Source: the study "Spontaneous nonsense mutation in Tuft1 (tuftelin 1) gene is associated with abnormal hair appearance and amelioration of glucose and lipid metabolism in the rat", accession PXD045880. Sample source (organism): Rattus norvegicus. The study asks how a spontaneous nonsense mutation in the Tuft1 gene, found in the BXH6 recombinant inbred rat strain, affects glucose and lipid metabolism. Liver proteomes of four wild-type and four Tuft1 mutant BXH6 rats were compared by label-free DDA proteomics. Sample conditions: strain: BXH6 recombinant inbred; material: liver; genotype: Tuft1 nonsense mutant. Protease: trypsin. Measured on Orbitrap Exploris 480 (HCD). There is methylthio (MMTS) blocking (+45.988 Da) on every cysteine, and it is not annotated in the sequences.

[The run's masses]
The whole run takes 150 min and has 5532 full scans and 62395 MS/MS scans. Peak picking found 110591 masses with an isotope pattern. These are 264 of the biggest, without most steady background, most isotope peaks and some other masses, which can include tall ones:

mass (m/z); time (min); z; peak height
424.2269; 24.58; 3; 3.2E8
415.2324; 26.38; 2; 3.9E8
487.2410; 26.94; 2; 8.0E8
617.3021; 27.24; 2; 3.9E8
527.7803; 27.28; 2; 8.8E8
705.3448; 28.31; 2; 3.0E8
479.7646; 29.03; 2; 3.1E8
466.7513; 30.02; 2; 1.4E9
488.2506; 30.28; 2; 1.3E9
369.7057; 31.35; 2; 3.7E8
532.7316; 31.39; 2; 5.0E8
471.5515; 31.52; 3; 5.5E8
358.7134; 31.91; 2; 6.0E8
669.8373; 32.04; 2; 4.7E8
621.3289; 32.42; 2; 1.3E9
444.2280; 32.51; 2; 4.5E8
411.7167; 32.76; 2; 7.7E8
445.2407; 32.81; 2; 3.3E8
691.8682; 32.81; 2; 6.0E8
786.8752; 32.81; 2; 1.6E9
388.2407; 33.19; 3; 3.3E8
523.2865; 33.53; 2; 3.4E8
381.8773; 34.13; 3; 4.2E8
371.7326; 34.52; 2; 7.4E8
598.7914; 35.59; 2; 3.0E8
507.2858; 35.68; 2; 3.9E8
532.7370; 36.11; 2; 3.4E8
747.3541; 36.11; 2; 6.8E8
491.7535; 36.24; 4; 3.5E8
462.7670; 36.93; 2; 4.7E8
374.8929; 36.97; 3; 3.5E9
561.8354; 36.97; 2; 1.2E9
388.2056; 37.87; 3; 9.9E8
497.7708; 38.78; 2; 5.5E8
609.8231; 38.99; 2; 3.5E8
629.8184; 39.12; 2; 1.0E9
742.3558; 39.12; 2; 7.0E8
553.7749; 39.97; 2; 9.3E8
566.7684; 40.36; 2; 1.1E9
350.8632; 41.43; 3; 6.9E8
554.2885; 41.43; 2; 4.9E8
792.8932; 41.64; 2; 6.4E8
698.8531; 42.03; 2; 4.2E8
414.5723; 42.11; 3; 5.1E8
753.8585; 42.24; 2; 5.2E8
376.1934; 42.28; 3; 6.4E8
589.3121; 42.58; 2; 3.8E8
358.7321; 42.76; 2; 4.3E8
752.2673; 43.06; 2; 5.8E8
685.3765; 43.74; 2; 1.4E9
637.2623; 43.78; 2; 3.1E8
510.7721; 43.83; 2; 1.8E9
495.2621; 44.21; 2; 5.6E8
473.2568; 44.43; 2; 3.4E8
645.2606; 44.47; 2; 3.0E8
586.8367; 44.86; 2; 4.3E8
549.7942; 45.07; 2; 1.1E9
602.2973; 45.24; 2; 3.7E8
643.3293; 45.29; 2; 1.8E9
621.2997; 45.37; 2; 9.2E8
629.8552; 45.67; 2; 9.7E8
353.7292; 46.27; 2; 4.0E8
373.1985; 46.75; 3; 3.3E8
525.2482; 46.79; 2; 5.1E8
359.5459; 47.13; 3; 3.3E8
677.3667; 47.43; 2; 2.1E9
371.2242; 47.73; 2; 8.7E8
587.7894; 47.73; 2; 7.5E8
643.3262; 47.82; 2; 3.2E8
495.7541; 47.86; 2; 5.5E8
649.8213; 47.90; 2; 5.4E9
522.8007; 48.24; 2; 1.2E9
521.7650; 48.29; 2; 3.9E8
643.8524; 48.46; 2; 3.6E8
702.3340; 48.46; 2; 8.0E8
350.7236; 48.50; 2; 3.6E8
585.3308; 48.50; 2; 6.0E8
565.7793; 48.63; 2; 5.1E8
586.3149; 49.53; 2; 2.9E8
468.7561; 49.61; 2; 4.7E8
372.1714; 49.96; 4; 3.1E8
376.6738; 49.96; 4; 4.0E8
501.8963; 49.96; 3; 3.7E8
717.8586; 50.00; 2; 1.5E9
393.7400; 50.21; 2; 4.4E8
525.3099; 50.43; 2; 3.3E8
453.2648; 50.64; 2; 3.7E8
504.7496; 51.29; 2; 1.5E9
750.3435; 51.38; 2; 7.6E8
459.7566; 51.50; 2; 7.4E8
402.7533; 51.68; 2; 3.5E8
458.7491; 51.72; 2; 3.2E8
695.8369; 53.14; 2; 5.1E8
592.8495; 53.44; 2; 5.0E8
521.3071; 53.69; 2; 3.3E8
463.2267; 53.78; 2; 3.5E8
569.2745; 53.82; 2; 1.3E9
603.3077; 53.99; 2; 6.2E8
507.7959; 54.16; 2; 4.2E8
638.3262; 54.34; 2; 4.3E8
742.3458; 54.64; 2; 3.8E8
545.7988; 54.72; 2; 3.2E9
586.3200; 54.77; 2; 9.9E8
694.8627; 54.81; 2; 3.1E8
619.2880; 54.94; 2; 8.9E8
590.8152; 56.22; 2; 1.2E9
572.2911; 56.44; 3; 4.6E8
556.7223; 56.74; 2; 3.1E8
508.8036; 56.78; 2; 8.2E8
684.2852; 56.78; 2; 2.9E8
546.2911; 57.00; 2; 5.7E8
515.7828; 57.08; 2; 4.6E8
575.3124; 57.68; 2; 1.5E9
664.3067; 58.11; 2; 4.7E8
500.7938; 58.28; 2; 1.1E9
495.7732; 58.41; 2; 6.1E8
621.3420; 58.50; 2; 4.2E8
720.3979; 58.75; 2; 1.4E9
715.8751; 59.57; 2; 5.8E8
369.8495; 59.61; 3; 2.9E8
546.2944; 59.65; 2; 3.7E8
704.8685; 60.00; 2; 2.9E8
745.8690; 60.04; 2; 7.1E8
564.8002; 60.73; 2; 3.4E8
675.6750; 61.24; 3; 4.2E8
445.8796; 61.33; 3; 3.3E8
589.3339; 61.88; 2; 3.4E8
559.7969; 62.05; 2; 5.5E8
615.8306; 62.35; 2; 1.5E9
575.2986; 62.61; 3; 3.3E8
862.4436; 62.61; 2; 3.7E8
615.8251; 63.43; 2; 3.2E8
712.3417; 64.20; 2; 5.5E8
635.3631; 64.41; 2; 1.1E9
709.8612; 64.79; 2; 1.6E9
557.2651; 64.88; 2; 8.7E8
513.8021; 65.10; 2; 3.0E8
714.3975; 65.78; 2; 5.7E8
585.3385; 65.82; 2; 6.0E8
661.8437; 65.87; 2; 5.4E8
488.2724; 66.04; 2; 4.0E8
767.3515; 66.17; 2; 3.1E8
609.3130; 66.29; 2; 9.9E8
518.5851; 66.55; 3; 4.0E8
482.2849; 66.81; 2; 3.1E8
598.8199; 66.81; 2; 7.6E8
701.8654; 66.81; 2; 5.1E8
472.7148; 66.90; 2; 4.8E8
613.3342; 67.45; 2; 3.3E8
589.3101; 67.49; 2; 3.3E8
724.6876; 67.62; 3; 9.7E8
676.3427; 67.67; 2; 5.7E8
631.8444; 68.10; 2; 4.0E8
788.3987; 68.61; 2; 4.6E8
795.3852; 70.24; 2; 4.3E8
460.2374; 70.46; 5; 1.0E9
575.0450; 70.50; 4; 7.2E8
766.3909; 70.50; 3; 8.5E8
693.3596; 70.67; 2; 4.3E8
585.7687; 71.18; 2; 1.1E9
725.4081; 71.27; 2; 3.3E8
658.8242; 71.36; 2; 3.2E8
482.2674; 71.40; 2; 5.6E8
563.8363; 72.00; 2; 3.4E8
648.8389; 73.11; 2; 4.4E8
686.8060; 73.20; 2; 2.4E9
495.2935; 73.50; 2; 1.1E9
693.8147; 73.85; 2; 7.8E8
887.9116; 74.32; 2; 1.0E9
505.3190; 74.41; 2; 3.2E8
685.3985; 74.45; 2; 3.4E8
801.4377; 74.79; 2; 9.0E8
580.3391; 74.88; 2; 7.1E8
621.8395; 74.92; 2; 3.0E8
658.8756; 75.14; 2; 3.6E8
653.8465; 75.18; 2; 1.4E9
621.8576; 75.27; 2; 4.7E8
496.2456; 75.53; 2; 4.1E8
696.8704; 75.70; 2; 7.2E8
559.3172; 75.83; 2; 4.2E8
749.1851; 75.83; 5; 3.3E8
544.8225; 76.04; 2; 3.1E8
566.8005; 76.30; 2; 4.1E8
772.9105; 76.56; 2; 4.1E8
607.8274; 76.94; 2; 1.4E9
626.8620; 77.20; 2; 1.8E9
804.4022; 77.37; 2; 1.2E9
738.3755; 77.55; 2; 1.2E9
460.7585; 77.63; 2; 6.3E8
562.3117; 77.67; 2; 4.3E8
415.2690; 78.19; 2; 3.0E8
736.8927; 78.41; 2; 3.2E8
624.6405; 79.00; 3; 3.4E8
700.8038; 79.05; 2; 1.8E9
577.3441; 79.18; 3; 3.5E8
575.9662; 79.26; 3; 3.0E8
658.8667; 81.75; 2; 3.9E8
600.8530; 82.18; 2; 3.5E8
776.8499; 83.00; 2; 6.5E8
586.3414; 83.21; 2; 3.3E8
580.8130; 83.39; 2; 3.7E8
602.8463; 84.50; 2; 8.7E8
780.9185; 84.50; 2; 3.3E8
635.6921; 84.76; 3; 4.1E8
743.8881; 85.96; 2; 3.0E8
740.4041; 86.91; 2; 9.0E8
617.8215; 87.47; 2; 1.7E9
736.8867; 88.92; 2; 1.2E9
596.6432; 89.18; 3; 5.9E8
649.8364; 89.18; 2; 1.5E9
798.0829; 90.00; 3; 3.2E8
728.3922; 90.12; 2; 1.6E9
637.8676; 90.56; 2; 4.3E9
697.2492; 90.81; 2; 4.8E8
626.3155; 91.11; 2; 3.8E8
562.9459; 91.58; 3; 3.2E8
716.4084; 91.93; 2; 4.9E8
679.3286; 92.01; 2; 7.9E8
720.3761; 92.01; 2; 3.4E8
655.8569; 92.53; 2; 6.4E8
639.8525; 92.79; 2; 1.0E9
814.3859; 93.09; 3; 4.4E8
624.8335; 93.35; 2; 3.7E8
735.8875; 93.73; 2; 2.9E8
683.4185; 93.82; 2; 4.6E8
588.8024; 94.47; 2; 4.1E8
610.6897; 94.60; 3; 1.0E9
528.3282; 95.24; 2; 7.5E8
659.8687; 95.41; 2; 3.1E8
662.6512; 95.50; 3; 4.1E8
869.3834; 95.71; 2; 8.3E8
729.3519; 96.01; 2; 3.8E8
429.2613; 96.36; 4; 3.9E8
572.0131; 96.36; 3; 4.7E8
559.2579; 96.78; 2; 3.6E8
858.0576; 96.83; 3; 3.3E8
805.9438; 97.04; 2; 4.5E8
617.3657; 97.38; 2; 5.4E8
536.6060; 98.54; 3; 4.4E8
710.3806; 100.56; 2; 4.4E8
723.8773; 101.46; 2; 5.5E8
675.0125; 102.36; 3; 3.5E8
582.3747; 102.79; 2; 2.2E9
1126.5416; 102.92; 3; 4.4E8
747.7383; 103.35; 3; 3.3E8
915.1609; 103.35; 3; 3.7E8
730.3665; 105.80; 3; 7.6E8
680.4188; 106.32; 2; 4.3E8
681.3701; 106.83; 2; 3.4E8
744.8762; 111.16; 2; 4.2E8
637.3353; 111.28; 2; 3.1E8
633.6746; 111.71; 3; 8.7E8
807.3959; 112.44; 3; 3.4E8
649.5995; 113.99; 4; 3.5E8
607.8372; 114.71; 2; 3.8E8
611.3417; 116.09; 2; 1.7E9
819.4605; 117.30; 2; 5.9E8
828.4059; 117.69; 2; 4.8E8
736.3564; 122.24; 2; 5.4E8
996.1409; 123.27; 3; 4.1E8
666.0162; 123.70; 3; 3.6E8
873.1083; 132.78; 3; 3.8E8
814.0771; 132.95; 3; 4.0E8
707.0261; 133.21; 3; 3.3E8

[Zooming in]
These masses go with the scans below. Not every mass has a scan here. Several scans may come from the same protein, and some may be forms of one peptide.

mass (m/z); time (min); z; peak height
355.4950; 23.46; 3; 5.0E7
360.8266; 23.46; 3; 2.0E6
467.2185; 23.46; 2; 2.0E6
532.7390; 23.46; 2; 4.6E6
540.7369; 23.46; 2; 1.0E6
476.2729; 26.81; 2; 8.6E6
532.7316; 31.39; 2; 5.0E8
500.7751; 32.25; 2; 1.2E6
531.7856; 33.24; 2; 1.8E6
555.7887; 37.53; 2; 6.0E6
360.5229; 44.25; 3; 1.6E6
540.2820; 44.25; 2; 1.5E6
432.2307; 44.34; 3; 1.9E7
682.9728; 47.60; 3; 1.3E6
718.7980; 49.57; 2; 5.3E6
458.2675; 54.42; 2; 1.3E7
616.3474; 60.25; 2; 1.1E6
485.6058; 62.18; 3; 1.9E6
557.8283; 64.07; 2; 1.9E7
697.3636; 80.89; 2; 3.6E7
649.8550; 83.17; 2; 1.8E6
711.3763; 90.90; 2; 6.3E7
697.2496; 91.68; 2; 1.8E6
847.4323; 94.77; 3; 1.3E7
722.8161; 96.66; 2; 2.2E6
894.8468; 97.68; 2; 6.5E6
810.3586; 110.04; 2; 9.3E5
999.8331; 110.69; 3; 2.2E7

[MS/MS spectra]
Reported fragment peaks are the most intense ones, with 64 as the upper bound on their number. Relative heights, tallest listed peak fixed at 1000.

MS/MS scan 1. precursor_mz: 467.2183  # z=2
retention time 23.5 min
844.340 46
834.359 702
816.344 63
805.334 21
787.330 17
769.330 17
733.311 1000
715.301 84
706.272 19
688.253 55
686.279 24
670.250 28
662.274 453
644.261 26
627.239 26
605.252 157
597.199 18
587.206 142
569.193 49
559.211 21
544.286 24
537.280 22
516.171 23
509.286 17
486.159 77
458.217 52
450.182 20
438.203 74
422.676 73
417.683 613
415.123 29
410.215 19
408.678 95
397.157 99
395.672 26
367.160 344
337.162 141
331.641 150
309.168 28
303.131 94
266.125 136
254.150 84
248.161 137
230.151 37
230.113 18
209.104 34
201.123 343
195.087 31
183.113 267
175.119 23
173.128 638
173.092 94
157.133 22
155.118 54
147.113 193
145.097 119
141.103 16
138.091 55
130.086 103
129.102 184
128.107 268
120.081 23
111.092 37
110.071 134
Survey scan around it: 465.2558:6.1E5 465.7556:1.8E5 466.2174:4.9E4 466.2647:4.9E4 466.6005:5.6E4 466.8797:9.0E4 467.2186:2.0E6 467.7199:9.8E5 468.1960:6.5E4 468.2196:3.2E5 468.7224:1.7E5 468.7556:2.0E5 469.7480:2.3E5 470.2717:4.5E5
Candidate sequences:
* VTAGHACTK 0.99
Identified fragments: 733.311 = y7+, 834.359 = y8+, 173.128 = a2+, 417.683 = y8++, 662.274 = y6+, 367.160 = y7++, 201.123 = b2+, 183.113 = b2-H2O+, 147.113 = y1+, 129.102 = y1-H2O+, 605.252 = y5+, 331.641 = y6++, 337.162 = AGHA internal, 248.161 = y2+, 266.125 = AGH internal, 110.071 = H immonium, 145.097 = TA-CO internal, 130.086 = y1-NH3+, 397.157 = y3+, 408.678 = y8-H2O++, 303.131 = y5++, 173.092 = TA internal, 254.150 = b3-H2O+, 715.301 = y7-H2O+, 816.344 = y8-H2O+, 458.217 = precursor-H2O++, 230.151 = y2-H2O+, 209.104 = HA internal, 195.087 = GH internal, 415.123 = GHAC internal, 644.261 = y6-H2O+, 686.279 = b7+, 537.280 = b6+, 450.182 = y4-H2O+, 230.113 = TAG internal, 787.330 = b8+, 509.286 = a6+

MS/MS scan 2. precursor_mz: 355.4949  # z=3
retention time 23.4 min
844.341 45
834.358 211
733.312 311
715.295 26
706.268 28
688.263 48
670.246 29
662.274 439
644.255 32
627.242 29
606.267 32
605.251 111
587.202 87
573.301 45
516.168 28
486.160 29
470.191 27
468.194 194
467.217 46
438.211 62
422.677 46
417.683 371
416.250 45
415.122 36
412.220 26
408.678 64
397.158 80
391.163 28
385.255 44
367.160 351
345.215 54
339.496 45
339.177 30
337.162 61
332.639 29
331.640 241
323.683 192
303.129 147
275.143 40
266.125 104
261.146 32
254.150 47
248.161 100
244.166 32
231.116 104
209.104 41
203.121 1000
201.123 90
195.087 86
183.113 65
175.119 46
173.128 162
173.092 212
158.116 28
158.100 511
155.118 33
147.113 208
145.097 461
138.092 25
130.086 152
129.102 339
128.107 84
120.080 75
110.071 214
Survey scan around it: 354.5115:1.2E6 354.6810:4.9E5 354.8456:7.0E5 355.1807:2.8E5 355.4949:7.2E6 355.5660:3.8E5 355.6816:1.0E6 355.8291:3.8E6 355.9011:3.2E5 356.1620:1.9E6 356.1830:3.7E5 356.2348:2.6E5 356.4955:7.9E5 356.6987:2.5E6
Relative to scan 1, the neutral mass is about 131.04 Da heavier. Shared peaks include scan 1's y5+, y5++, y6+, y6++, y7+, y7++, y8+ and y8++.
Candidate sequences:
* MVTAGHACTK 0.99
Identified fragments: 203.121 = a2+, 145.097 = TA-CO internal, 662.274 = y6+, 417.683 = y8++, 367.160 = y7++, 129.102 = y1-H2O+, 733.312 = y7+, 331.640 = y6++, 110.071 = H immonium, 173.092 = TA internal, 834.358 = y8+, 147.113 = y1+, 468.194 = y4+, 173.128 = VT-CO internal, 130.086 = y1-NH3+, 303.129 = y5++, 605.251 = y5+, 231.116 = b2+, 266.125 = AGH internal, 248.161 = y2+, 201.123 = VT internal, 195.087 = GH internal, 397.158 = y3+, 183.113 = VT-H2O internal, 408.678 = y8-H2O++, 337.162 = AGHA internal, 467.217 = y9++, 209.104 = HA internal, 415.122 = GHAC internal, 715.295 = y7-H2O+

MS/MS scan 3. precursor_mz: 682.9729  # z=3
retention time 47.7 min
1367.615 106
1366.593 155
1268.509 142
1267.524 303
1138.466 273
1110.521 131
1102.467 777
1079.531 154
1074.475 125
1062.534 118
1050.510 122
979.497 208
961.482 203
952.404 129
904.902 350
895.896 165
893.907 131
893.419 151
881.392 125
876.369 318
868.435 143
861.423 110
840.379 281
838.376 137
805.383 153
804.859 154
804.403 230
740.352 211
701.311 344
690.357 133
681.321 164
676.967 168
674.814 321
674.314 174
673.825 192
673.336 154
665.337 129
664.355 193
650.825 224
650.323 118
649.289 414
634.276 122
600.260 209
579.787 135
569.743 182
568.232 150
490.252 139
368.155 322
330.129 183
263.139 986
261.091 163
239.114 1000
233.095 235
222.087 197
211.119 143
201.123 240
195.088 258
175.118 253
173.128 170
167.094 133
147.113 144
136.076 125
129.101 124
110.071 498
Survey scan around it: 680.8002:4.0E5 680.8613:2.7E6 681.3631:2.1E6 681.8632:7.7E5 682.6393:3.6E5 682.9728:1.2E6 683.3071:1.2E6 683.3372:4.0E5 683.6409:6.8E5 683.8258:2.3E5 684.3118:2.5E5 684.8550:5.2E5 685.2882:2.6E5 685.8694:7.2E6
Candidate sequences:
* THEAEIVEGENHTYCIR 0.99
Identified fragments: 239.114 = b2+, 110.071 = H immonium, 649.289 = y16+++, 904.902 = y15++, 701.311 = y5+, 368.155 = b3+, 1267.524 = y10+, 840.379 = y14++, 1138.466 = y9+, 175.118 = y1+, 740.352 = y12++, 600.260 = y4+, 330.129 = EAE internal, 569.743 = y9++, 676.967 = precursor-H2O+++, 895.896 = y15-H2O++, 681.321 = b6+, 1366.593 = y11+, 804.859 = y13++, 568.232 = b5+, 211.119 = a2+, 838.376 = y6+, 952.404 = y7+, 136.076 = Y immonium, 634.276 = y10++

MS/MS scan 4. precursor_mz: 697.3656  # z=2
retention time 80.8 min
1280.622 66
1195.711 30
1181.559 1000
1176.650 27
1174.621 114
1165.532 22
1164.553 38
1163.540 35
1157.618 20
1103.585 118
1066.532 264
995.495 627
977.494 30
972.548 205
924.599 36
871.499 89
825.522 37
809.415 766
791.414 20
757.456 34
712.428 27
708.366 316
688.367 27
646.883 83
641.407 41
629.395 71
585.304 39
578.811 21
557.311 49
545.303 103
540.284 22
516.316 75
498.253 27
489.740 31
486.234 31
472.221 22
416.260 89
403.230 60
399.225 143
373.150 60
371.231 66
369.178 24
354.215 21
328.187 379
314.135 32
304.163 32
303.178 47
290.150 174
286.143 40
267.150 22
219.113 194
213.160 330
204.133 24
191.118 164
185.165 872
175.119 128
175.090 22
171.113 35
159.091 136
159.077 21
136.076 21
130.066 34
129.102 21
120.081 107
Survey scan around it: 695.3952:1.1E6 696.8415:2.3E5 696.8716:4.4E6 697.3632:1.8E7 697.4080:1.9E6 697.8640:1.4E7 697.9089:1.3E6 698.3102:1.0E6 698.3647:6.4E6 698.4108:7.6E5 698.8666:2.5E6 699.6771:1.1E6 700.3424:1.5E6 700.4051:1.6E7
Candidate sequences:
* LVDAWTYELQR 0.99
Identified fragments: 1181.559 = y9+, 185.165 = a2+, 809.415 = y6+, 995.495 = y7+, 328.187 = b3+, 213.160 = b2+, 708.366 = y5+, 1066.532 = y8+, 399.225 = b4+, 159.091 = W immonium, 175.119 = y1+, 545.303 = y4+, 416.260 = y3+, 371.231 = a4+, 1280.622 = y10+, 373.150 = DAW internal, 557.311 = a5+, 303.178 = y2+, 585.304 = b5+, 1164.553 = y9-H2O+ isotope, 1163.540 = y9-H2O+, 489.740 = y7-NH3++, 498.253 = y7++, 472.221 = VDAW internal, 136.076 = Y immonium

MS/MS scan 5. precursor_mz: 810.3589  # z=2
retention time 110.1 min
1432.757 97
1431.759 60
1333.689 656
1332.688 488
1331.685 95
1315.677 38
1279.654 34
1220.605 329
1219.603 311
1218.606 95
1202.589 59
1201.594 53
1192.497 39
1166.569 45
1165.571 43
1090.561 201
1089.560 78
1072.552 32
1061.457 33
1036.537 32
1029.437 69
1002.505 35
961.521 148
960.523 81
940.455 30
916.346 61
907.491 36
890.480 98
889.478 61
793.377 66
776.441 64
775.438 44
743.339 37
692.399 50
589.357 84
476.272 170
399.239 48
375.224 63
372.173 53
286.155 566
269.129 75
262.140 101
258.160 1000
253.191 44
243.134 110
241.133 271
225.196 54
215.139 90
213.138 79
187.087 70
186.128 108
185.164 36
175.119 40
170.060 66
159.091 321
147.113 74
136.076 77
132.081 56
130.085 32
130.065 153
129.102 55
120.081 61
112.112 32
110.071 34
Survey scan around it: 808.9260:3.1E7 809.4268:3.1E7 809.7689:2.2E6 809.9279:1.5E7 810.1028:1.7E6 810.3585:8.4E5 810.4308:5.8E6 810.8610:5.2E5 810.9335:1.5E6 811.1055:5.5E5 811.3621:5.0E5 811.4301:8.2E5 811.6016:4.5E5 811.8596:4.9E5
Candidate sequences:
* ALDQYLMEFNACR 0.90
Identified fragments: 136.076 = Y immonium, 1029.437 = y8+, 120.081 = F immonium, 916.346 = y7+, 175.119 = y1+, 1192.497 = y9+
Looks chimeric with: WVIEEANWLTLDK (2+, m/z 808.93): 147.113 = y1+, 262.140 = y2+, 286.155 = b2+, 375.224 = y3+, 399.239 = b3+, 476.272 = y4+, 589.357 = y5+, 775.438 = y6+, 889.478 = y7+, 1089.560 = y9+, 1218.606 = y10+, 1331.685 = y11+

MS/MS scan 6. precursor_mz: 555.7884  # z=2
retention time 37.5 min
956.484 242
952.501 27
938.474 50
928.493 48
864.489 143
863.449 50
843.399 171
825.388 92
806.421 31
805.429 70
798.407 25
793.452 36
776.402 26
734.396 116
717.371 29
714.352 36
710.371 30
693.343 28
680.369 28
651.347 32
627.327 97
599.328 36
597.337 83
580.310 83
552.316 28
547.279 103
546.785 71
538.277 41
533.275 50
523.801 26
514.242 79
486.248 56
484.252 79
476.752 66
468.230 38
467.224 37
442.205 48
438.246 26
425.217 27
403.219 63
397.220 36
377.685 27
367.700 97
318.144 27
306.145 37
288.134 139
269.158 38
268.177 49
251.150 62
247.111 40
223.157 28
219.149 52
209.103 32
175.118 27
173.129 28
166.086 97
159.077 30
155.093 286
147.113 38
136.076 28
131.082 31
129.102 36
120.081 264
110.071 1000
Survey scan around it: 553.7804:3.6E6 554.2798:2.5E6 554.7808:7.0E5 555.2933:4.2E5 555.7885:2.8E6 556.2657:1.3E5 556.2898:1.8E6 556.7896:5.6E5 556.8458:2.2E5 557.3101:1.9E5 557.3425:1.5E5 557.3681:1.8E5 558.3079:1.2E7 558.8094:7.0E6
Candidate sequences: none found

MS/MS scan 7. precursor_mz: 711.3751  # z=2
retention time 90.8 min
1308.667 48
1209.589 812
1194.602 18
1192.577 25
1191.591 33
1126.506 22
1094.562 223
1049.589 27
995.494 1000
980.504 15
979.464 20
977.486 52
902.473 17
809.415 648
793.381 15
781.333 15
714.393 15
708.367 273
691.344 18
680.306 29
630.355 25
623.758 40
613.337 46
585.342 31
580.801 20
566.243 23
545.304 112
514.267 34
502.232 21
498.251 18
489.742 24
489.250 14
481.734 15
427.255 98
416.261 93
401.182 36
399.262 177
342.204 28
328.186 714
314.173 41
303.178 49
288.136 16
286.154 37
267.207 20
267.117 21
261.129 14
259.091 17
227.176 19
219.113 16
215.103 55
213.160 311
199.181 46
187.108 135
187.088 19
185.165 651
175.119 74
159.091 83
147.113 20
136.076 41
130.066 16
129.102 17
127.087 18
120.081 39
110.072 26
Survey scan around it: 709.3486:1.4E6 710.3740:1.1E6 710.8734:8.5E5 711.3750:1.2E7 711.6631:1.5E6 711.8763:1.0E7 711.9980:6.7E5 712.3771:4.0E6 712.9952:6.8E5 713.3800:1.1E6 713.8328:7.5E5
Candidate sequences:
* LVDVWTYELQR 0.99
Identified fragments: 995.494 = y7+, 1209.589 = y9+, 328.186 = b3+, 185.165 = a2+, 809.415 = y6+, 213.160 = b2+, 708.367 = y5+, 1094.562 = y8+, 399.262 = a4+, 187.108 = VD-CO internal, 545.304 = y4+, 427.255 = b4+, 416.261 = y3+, 159.091 = W immonium, 175.119 = y1+, 215.103 = VD internal, 977.486 = y7-H2O+, 303.178 = y2+, 1308.667 = y10+, 613.337 = b5+, 314.173 = VDV internal, 136.076 = Y immonium, 286.154 = y2-NH3+, 401.182 = DVW internal, 585.342 = a5+, 489.742 = y7-NH3++, 502.232 = DVWT internal, 498.251 = y7++, 691.344 = y5-NH3+, 288.136 = WT internal, 489.250 = y7-H2O++

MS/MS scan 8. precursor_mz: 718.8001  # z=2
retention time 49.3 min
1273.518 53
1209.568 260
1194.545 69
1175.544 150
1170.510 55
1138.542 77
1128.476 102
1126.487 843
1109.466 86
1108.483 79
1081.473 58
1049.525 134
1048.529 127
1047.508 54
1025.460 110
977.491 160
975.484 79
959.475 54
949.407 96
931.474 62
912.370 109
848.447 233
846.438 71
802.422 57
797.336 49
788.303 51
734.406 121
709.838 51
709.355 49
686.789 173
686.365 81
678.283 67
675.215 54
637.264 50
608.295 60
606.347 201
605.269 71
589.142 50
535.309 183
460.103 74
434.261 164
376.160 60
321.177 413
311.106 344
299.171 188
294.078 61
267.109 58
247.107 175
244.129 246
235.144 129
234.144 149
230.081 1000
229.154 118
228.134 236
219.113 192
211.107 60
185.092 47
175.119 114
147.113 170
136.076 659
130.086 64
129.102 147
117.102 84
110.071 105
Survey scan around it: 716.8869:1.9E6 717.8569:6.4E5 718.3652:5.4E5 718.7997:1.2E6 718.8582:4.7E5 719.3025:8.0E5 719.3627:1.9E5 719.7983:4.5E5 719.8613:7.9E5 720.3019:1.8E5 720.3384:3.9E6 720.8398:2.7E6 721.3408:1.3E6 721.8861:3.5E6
Candidate sequences:
* YM[+15.9949]CENQATISSK 0.99
Identified fragments: 1126.487 = y10+, 136.076 = Y immonium, 321.177 = y3+, 311.106 = b2+, 848.447 = y8+, 606.347 = y6+, 535.309 = y5+, 247.107 = b2-CH4SO+, 147.113 = y1+, 434.261 = y4+, 977.491 = y9+, 234.144 = y2+, 129.102 = y1-H2O+, 734.406 = y7+, 1109.466 = y10-NH3+, 1108.483 = y10-H2O+, 460.103 = b3+, 605.269 = y11-CH4SO++, 130.086 = y1-NH3+, 959.475 = y9-H2O+, 1273.518 = y11+, 589.142 = b4+, 637.264 = y11++

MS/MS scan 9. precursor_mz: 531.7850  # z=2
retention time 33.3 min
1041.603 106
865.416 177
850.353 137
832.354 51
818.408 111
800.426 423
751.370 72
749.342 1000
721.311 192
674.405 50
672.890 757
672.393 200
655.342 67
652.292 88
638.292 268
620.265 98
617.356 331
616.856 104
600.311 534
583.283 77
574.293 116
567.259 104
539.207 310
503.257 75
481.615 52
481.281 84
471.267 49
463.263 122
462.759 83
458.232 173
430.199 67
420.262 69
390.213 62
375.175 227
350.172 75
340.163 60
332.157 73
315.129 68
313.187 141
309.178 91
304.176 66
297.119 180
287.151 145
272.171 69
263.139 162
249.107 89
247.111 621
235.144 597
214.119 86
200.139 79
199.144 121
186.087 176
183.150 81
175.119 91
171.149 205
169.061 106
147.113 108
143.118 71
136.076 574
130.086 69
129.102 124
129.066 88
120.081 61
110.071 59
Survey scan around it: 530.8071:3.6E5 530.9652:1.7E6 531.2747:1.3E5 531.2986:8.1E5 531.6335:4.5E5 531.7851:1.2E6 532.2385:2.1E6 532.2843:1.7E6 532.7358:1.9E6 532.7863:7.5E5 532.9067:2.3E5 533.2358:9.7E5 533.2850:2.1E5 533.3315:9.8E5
Candidate sequences:
* YVSLPNQNK 0.99
Identified fragments: 235.144 = a2+, 136.076 = Y immonium, 600.311 = y5+, 800.426 = y7+, 263.139 = b2+, 129.102 = y1-H2O+, 147.113 = y1+, 583.283 = y5-NH3+, 503.257 = y4+, 350.172 = b3+, 332.157 = b3-H2O+, 130.086 = y1-NH3+, 340.163 = PNQ internal
Looks chimeric with: EGQPICSQR (2+, m/z 532.24): 175.119 = y1+, 315.129 = b3+, 539.207 = y4+, 652.292 = y5+, 749.342 = y6+

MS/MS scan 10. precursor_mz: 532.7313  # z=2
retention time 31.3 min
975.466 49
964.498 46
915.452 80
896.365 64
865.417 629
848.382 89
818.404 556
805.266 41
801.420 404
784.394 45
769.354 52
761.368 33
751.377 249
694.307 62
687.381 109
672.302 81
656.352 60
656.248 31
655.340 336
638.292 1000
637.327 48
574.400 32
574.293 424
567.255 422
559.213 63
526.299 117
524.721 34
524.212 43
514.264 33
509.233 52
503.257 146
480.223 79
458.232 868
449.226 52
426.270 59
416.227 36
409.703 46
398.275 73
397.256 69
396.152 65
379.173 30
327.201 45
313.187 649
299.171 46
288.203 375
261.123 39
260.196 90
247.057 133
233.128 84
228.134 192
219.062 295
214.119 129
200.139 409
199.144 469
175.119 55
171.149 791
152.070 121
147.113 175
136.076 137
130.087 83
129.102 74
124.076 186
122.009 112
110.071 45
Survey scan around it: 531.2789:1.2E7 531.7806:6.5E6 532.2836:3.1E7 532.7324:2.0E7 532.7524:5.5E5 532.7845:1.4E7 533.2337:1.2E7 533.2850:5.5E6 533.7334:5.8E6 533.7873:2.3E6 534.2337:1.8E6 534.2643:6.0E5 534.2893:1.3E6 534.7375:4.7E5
Candidate sequences:
* CPYEEHIK 0.99
Identified fragments: 458.232 = y7++, 818.404 = y6+, 655.340 = y5+, 219.062 = a2+, 147.113 = y1+, 136.076 = Y immonium, 247.057 = b2+, 526.299 = y4+, 122.009 = a1+, 260.196 = y2+, 130.087 = y1-NH3+, 915.452 = y7+, 129.102 = y1-H2O+, 397.256 = y3+, 396.152 = EEH internal, 559.213 = YEEH internal, 769.354 = PYEEHI internal, 449.226 = y7-H2O++, 509.233 = EEHI internal, 637.327 = y5-H2O+, 409.703 = y6++, 110.071 = H immonium, 524.212 = precursor-NH3++, 805.266 = b6+

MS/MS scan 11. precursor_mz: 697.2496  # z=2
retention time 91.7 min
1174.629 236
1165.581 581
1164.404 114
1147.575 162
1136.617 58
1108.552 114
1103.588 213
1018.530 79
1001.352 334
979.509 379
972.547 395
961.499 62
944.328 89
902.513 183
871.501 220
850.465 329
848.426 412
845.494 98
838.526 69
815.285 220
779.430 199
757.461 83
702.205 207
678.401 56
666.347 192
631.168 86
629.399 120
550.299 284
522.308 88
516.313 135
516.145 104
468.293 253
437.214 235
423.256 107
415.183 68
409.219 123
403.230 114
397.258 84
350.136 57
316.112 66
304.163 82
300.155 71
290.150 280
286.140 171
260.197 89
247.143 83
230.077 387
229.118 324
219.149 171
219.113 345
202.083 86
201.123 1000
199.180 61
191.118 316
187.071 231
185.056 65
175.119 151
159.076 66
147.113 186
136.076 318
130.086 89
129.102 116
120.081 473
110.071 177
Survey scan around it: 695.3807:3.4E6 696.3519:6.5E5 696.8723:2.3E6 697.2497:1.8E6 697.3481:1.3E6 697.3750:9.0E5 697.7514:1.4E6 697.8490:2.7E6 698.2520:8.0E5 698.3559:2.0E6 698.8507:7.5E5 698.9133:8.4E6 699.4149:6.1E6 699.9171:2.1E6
Candidate sequences:
* DNYGELADCCAK 0.99
Identified fragments: 201.123 = y2-NH3+, 230.077 = b2+, 1001.352 = y9+, 136.076 = Y immonium, 815.285 = y7+, 702.205 = y6+, 147.113 = y1+, 129.102 = y1-H2O+, 1164.404 = y10+, 516.145 = y4+, 944.328 = y8+, 130.086 = y1-NH3+, 202.083 = a2+, 631.168 = y5+, 300.155 = GEL internal, 350.136 = YGE internal

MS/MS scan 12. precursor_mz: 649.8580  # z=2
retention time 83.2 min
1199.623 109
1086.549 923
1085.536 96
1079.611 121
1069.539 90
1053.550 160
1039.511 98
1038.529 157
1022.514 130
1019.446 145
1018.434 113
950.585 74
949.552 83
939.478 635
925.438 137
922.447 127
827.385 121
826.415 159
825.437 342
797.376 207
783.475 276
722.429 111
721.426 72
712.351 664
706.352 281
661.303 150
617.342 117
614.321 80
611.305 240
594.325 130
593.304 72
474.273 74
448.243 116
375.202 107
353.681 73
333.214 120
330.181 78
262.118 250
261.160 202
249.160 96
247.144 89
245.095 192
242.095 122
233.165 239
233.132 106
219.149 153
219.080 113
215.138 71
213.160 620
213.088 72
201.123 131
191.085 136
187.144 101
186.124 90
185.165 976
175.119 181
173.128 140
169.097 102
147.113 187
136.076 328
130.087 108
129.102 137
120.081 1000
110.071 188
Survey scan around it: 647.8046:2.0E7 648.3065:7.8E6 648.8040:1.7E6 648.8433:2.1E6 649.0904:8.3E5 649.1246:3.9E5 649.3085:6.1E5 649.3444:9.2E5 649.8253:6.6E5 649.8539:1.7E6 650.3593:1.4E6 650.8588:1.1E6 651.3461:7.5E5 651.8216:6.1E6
Candidate sequences:
* VLFNITYDSVK 0.99
Identified fragments: 120.081 = F immonium, 185.165 = a2+, 1086.549 = y9+, 712.351 = y6+, 939.478 = y8+, 213.160 = b2+, 825.437 = y7+, 136.076 = Y immonium, 262.118 = FN internal, 611.305 = y5+, 233.165 = LF-CO internal, 261.160 = LF internal, 147.113 = y1+, 129.102 = y1-H2O+, 922.447 = y8-NH3+, 333.214 = y3+, 448.243 = y4+, 1199.623 = y10+, 130.087 = y1-NH3+, 375.202 = LFN internal, 187.144 = IT-CO internal, 474.273 = b4+, 215.138 = IT internal

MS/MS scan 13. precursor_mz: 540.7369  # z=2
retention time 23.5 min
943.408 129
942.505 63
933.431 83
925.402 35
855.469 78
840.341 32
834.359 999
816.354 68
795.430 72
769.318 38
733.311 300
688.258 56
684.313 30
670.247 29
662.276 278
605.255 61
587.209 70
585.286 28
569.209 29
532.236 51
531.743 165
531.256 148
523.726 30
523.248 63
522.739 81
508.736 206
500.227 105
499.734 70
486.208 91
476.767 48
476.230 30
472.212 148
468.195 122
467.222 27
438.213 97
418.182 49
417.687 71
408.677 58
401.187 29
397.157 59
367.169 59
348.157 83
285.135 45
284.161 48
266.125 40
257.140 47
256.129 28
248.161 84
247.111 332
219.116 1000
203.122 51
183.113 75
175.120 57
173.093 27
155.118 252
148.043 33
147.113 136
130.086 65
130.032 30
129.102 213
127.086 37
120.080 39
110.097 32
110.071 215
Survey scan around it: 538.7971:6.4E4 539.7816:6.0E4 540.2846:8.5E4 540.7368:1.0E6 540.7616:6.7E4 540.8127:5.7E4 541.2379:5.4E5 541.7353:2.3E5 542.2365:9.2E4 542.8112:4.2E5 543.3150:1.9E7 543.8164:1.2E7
Compared with scan 2, this peptide measures about 16.00 Da heavier. Shared peaks include scan 2's y3+, y4+, y5+, y6+, y7+, y8+, y8++ and y9++. Moved by the same mass: scan 2's b2+ to 247.111.
Candidate sequences:
* M[+15.9949]VTAGHACTK 0.99
Identified fragments: 219.116 = a2+, 834.359 = y8+, 247.111 = b2+, 733.311 = y7+, 662.276 = y6+, 110.071 = H immonium, 129.102 = y1-H2O+, 508.736 = precursor-CH4SO++, 147.113 = y1+, 468.195 = y4+, 248.161 = y2+, 348.157 = b3+, 933.431 = y9+, 183.113 = b2-CH4SO+, 417.687 = y8++, 816.354 = y8-H2O+, 130.086 = y1-NH3+, 605.255 = y5+, 397.157 = y3+, 408.677 = y8-H2O++, 284.161 = b3-CH4SO+, 266.125 = AGH internal, 684.313 = b7+, 401.187 = b4-H2O+, 173.093 = TA internal, 467.222 = y9++

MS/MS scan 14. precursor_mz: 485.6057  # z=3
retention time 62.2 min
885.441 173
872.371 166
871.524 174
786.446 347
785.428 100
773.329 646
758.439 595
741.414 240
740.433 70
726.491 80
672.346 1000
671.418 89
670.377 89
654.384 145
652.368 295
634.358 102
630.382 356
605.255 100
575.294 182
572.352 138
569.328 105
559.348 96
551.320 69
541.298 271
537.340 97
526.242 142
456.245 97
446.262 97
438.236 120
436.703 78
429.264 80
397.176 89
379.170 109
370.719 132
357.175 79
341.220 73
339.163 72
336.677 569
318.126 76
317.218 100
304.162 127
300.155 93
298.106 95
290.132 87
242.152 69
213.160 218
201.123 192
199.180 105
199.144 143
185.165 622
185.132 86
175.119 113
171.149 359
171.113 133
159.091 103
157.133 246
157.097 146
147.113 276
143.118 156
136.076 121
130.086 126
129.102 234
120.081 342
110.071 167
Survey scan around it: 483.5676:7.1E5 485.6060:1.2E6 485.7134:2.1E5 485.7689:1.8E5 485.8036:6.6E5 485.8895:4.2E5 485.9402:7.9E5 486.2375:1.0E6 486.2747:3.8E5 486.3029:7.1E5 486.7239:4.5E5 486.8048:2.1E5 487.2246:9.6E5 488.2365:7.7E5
Candidate sequences:
* SPATVLTIPGSHFK 0.99
Identified fragments: 672.346 = y6+, 336.677 = y6++, 120.081 = F immonium, 652.368 = b7-H2O+, 147.113 = y1+, 129.102 = y1-H2O+, 575.294 = y5+, 110.071 = H immonium, 157.097 = a2+, 526.242 = PGSHF internal, 130.086 = y1-NH3+, 438.236 = b5-H2O+, 379.170 = PGSH internal, 569.328 = b6+, 785.428 = y7+, 456.245 = b5+, 670.377 = b7+, 357.175 = b4+, 339.163 = b4-H2O+, 551.320 = b6-H2O+
Looks chimeric with: VLQALEGLK (2+, m/z 485.80): 213.160 = b2+, 317.218 = y3+, 341.220 = b3+, 446.262 = y4+, 559.348 = y5+, 630.382 = y6+, 654.384 = b6+, 758.439 = y7+, 871.524 = y8+

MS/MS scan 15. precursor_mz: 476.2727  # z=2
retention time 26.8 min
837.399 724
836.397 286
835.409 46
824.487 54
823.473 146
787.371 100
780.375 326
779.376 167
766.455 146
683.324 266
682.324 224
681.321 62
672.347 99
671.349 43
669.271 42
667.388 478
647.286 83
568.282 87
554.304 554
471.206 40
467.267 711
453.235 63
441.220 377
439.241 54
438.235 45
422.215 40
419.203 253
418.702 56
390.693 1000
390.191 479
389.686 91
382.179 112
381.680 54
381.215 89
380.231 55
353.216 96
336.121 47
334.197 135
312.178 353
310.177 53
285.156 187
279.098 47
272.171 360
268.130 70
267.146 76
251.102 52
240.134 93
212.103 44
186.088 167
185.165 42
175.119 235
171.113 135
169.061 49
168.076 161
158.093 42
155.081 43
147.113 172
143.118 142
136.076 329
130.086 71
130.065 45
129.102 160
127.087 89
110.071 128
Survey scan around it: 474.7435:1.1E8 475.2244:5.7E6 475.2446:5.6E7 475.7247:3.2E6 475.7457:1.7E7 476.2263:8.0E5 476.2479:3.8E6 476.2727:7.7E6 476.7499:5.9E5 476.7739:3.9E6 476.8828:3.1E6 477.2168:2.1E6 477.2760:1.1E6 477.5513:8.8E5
Candidate sequences:
* QGVLLEHR 0.99
Identified fragments: 467.267 = precursor-H2O++, 554.304 = y4+, 667.388 = y5+, 441.220 = y3+, 312.178 = y2+, 175.119 = y1+, 285.156 = b3+, 186.088 = b2+, 168.076 = b2-H2O+, 766.455 = y6+, 823.473 = y7+, 334.197 = y5++, 110.071 = H immonium, 381.215 = b4-NH3+, 267.146 = b3-H2O+, 268.130 = b3-NH3+, 380.231 = b4-H2O+, 169.061 = b2-NH3+, 158.093 = a2+

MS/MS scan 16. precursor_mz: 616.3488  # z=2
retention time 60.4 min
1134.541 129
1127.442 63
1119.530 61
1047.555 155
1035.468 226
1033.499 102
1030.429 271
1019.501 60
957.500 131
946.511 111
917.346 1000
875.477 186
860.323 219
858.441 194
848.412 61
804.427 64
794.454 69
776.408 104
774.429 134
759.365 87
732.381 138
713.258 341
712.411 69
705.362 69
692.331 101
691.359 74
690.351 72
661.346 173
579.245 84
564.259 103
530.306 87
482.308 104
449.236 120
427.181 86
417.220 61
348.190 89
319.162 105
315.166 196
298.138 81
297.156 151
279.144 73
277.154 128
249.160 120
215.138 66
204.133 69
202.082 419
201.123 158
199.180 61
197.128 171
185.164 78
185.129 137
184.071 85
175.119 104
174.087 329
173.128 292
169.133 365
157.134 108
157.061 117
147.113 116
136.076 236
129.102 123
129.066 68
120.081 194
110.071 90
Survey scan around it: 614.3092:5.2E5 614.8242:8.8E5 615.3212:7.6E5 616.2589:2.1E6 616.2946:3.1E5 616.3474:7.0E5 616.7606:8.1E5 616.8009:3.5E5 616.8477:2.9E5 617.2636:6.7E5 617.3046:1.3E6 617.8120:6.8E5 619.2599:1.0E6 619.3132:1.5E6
Candidate sequences:
* IATATLMLQNR 0.99
Identified fragments: 875.477 = y7+, 661.346 = y5+, 1047.555 = y9+, 185.129 = b2+, 774.429 = y6+, 946.511 = y8+, 157.134 = a2+, 175.119 = y1+, 530.306 = y4+, 417.220 = y3+
Looks chimeric with: NSLGFCDTNSK (2+, m/z 616.26): 147.113 = y1+, 202.082 = b2+, 315.166 = b3+, 348.190 = y3+, 449.236 = y4+, 564.259 = y5+, 713.258 = y6+, 860.323 = y7+, 917.346 = y8+, 1030.429 = y9+

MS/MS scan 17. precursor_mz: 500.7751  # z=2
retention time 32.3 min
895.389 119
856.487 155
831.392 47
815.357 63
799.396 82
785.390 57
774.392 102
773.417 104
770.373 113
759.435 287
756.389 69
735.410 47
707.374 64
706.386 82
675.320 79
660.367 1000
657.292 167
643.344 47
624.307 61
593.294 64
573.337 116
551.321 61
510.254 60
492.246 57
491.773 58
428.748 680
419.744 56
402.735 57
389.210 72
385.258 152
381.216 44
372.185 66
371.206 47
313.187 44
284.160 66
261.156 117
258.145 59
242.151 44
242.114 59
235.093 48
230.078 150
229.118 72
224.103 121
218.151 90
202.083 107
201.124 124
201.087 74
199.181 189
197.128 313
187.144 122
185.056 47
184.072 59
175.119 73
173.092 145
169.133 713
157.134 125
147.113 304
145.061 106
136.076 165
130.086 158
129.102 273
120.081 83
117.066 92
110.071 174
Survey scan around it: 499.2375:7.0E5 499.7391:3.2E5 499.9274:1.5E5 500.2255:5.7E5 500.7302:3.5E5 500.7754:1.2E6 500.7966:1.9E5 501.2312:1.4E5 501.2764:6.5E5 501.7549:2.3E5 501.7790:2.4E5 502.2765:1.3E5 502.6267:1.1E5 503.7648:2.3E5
Candidate sequences:
* GSPVSALQNK 0.99
Identified fragments: 660.367 = y6+, 169.133 = PV-CO internal, 428.748 = y8++, 197.128 = PV internal, 147.113 = y1+, 759.435 = y7+, 129.102 = y1-H2O+, 130.086 = y1-NH3+, 856.487 = y8+, 224.103 = b3-H2O+, 261.156 = y2+, 573.337 = y5+, 145.061 = b2+, 117.066 = a2+, 389.210 = y3+, 372.185 = y3-NH3+, 284.160 = SPV internal, 242.114 = b3+, 258.145 = VSA internal, 491.773 = precursor-H2O++, 419.744 = y8-H2O++, 643.344 = y6-NH3+, 371.206 = y3-H2O+, 242.151 = LQ internal, 313.187 = ALQ internal

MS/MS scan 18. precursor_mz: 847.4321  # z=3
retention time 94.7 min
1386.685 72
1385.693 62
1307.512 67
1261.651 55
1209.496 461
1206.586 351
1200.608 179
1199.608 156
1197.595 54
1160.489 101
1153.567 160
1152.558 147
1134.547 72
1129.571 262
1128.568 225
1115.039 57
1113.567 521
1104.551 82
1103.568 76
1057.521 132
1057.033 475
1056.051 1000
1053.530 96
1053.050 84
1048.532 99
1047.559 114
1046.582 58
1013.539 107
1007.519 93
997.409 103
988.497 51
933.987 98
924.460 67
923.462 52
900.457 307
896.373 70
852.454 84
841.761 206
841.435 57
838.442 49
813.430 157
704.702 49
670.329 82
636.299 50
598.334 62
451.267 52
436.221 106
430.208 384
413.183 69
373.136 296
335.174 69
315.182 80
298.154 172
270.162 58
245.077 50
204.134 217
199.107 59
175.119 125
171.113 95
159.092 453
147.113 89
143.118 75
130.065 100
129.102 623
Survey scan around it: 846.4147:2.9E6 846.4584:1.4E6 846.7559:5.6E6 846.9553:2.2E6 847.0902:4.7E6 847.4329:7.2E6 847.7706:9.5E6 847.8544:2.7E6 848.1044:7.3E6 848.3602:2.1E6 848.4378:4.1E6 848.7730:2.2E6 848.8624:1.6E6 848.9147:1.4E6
Candidate sequences:
* KWDPFYSEILGRPTTLAETMGK 0.99
Identified fragments: 1056.051 = y19++, 129.102 = y1-H2O+, 1113.567 = y20++, 159.092 = W immonium, 430.208 = b3+, 1206.586 = y21++, 204.134 = y2+, 841.761 = precursor-NH3+++, 298.154 = b2-NH3+, 436.221 = y4+, 1048.532 = y10+, 933.987 = y17++, 171.113 = LG internal, 1007.519 = y18++, 147.113 = y1+, 852.454 = y16++, 1053.050 = b18++, 1104.551 = y20-H2O++, 315.182 = b2+, 1103.568 = b19++, 143.118 = LG-CO internal, 413.183 = b3-NH3+, 335.174 = y3+, 199.107 = PT internal, 841.435 = precursor-H2O+++, 1261.651 = y12+, 1197.595 = b21++, 636.299 = y6+

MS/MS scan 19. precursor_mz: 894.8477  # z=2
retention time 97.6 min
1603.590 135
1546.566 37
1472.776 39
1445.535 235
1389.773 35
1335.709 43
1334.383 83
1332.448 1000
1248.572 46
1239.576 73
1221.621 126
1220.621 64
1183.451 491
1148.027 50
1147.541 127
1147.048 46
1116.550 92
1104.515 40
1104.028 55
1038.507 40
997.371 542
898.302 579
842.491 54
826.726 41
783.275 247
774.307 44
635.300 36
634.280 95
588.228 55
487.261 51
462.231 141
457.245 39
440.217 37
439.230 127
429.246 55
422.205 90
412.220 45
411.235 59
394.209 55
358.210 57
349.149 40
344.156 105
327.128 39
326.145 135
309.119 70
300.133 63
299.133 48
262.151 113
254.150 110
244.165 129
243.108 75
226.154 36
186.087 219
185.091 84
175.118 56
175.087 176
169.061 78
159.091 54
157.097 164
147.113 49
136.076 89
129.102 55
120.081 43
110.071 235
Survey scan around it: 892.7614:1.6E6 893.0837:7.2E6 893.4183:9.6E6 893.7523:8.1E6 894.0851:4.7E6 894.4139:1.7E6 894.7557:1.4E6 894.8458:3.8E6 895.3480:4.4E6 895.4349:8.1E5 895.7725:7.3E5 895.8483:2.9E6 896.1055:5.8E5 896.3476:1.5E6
Candidate sequences:
* GQGTICWVDCGDAESR 0.99
Identified fragments: 1332.448 = y11+, 898.302 = y8+, 997.371 = y9+, 1183.451 = y10+, 783.275 = y7+, 1445.535 = y12+, 186.087 = b2+, 462.231 = y4+, 326.145 = b4-H2O+, 1603.590 = y14+, 439.230 = b5-H2O+, 262.151 = y2+, 344.156 = b4+, 634.280 = y6+, 169.061 = b2-NH3+, 243.108 = b3+, 175.118 = y1+, 429.246 = a5+, 588.228 = b6-H2O+, 159.091 = W immonium, 774.307 = b7-H2O+, 457.245 = b5+, 327.128 = b4-NH3+, 440.217 = b5-NH3+, 1546.566 = y13+

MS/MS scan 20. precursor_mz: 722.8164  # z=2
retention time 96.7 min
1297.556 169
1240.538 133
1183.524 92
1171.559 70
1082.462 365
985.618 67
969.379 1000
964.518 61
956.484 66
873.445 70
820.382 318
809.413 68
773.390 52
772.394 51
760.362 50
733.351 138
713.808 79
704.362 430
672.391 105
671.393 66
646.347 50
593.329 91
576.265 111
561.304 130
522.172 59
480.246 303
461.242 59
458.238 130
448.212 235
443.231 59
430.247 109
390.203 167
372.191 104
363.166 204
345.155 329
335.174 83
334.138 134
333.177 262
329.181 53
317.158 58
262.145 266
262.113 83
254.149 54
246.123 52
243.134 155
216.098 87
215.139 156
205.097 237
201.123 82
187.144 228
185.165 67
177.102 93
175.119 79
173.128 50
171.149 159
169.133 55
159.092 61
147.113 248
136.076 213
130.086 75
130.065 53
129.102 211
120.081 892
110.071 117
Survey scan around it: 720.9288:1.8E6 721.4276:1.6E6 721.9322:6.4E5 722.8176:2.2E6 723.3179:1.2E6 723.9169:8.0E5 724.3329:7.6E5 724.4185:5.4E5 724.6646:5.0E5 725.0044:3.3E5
Candidate sequences:
* FGGTICSGDIWDK 0.99
Identified fragments: 969.379 = y8+, 120.081 = F immonium, 1082.462 = y9+, 345.155 = b4-H2O+, 820.382 = y7+, 147.113 = y1+, 205.097 = b2+, 187.144 = TI-CO internal, 129.102 = y1-H2O+, 363.166 = b4+, 1297.556 = y12+, 215.139 = TI internal, 733.351 = y6+, 1240.538 = y11+, 561.304 = y4+, 458.238 = b5-H2O+, 177.102 = a2+, 216.098 = GGT internal, 713.808 = precursor-H2O++, 130.086 = y1-NH3+, 159.092 = W immonium, 329.181 = GGTI internal

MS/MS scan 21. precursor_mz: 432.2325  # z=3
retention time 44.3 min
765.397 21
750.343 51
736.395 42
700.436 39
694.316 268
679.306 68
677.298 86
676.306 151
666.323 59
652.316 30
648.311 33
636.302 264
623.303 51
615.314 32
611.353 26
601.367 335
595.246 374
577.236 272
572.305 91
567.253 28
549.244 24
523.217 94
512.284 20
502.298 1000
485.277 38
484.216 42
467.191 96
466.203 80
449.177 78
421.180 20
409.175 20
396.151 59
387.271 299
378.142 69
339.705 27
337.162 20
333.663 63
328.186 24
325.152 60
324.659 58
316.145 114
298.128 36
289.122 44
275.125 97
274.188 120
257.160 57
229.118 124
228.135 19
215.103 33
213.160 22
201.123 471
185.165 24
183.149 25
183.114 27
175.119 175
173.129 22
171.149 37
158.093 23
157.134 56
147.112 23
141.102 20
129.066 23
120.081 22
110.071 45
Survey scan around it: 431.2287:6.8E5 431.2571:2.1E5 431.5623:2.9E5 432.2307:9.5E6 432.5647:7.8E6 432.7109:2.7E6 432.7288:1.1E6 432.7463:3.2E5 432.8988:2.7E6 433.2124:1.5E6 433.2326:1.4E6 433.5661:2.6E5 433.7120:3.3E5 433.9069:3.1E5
Candidate sequences:
* EEHAQVVDLVR 0.99
Identified fragments: 502.298 = y4+, 201.123 = DL-CO internal, 595.246 = b5+, 601.367 = y5+, 387.271 = y3+, 577.236 = b5-H2O+, 694.316 = b6+, 175.119 = y1+, 676.306 = b6-H2O+, 229.118 = DL internal, 274.188 = y2+, 467.191 = b4+, 466.203 = EHAQ internal, 449.177 = b4-H2O+, 378.142 = b3-H2O+, 396.151 = b3+, 666.323 = a6+, 257.160 = y2-NH3+, 110.071 = H immonium, 289.122 = b5-H2O++, 700.436 = y6+, 298.128 = b5++, 215.103 = VD internal, 567.253 = a5+, 185.165 = LV-CO internal, 328.186 = VDL internal, 158.093 = y1-NH3+, 213.160 = LV internal, 337.162 = HAQ internal, 228.135 = QV internal

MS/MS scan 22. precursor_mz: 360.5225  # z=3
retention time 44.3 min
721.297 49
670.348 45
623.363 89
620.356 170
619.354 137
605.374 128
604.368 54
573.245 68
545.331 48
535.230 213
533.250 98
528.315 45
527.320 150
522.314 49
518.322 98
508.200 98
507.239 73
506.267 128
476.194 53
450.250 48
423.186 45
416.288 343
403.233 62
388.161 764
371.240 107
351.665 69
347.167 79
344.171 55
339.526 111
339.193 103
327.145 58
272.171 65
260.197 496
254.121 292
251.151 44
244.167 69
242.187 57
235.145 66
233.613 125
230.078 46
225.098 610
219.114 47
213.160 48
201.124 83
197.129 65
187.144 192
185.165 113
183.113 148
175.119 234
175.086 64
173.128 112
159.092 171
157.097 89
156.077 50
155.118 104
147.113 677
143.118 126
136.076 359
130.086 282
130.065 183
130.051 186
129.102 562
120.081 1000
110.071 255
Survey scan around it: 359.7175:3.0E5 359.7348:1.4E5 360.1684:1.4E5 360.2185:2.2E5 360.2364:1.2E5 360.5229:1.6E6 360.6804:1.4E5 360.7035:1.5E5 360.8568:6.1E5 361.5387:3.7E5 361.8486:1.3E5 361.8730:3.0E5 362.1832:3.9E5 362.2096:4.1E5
Candidate sequences:
* SHYFEGVLK 0.99
Identified fragments: 120.081 = F immonium, 388.161 = b3+, 147.113 = y1+, 225.098 = b2+, 129.102 = y1-H2O+, 260.197 = y2+, 136.076 = Y immonium, 416.288 = y4+, 130.086 = y1-NH3+, 110.071 = H immonium, 535.230 = b4+, 527.320 = y5-H2O+, 185.165 = VL-CO internal, 157.097 = GV internal, 242.187 = y2-H2O+, 721.297 = b6+, 545.331 = y5+, 213.160 = VL internal

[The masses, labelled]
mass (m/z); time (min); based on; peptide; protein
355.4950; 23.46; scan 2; MVTAGHACTK; a variant or close relative of Aldob
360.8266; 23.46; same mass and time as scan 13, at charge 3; M[+15.9949]VTAGHACTK; a variant or close relative of Aldob
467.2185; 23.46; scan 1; VTAGHACTK; a variant or close relative of Aldob
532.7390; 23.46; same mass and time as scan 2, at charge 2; MVTAGHACTK; a variant or close relative of Aldob
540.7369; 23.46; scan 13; M[+15.9949]VTAGHACTK; a variant or close relative of Aldob
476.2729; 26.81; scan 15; QGVLLEHR; Prxl2a
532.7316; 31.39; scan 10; CPYEEHIK; Alb
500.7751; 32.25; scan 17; GSPVSALQNK; Thoc2
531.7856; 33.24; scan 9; YVSLPNQNK; Abhd4
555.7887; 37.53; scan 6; unknown; -
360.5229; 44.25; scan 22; SHYFEGVLK; Prkag1
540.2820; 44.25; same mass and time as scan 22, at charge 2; SHYFEGVLK; Prkag1
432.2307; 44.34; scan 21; EEHAQVVDLVR; Pdzk1
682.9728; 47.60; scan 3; THEAEIVEGENHTYCIR; Flna
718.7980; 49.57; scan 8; YM[+15.9949]CENQATISSK; Alb
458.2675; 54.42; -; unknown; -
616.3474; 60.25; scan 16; IATATLMLQNR; Cgnl1
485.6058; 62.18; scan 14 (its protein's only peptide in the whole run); SPATVLTIPGSHFK; Il6st (rests on one peptide)
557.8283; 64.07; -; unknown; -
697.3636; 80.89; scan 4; LVDAWTYELQR; a variant or close relative of Ugt2b17
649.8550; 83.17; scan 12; VLFNITYDSVK; Ric8a
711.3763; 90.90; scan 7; LVDVWTYELQR; Ugt2b17
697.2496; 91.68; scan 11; DNYGELADCCAK; Alb
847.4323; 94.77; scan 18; KWDPFYSEILGRPTTLAETMGK; Ugt2b17
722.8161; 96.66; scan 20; FGGTICSGDIWDK; C8a
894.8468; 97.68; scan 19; GQGTICWVDCGDAESR; Pdia5
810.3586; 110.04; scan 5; ALDQYLMEFNACR; C8a
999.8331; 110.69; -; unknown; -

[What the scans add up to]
- Scans 1, 2 and 13: 2 peptides of Fructose-bisphosphate aldolase B (Aldob, P00884) or of its close relatives.
- Scans 4, 7 and 18: 3 peptides of UDP-glucuronosyltransferase 2B17 (Ugt2b17, P08542) or of its close relatives.
- Scans 5 and 20: 2 peptides of Complement C8 alpha chain (C8a, D3ZWD6). These scans cover residues 69-81 and 486-498 of its 587 residues.
- Scans 8, 10 and 11: 3 peptides of Albumin (Alb, P02770). These scans cover residues 58-65, 106-117 and 287-298 of its 608 residues.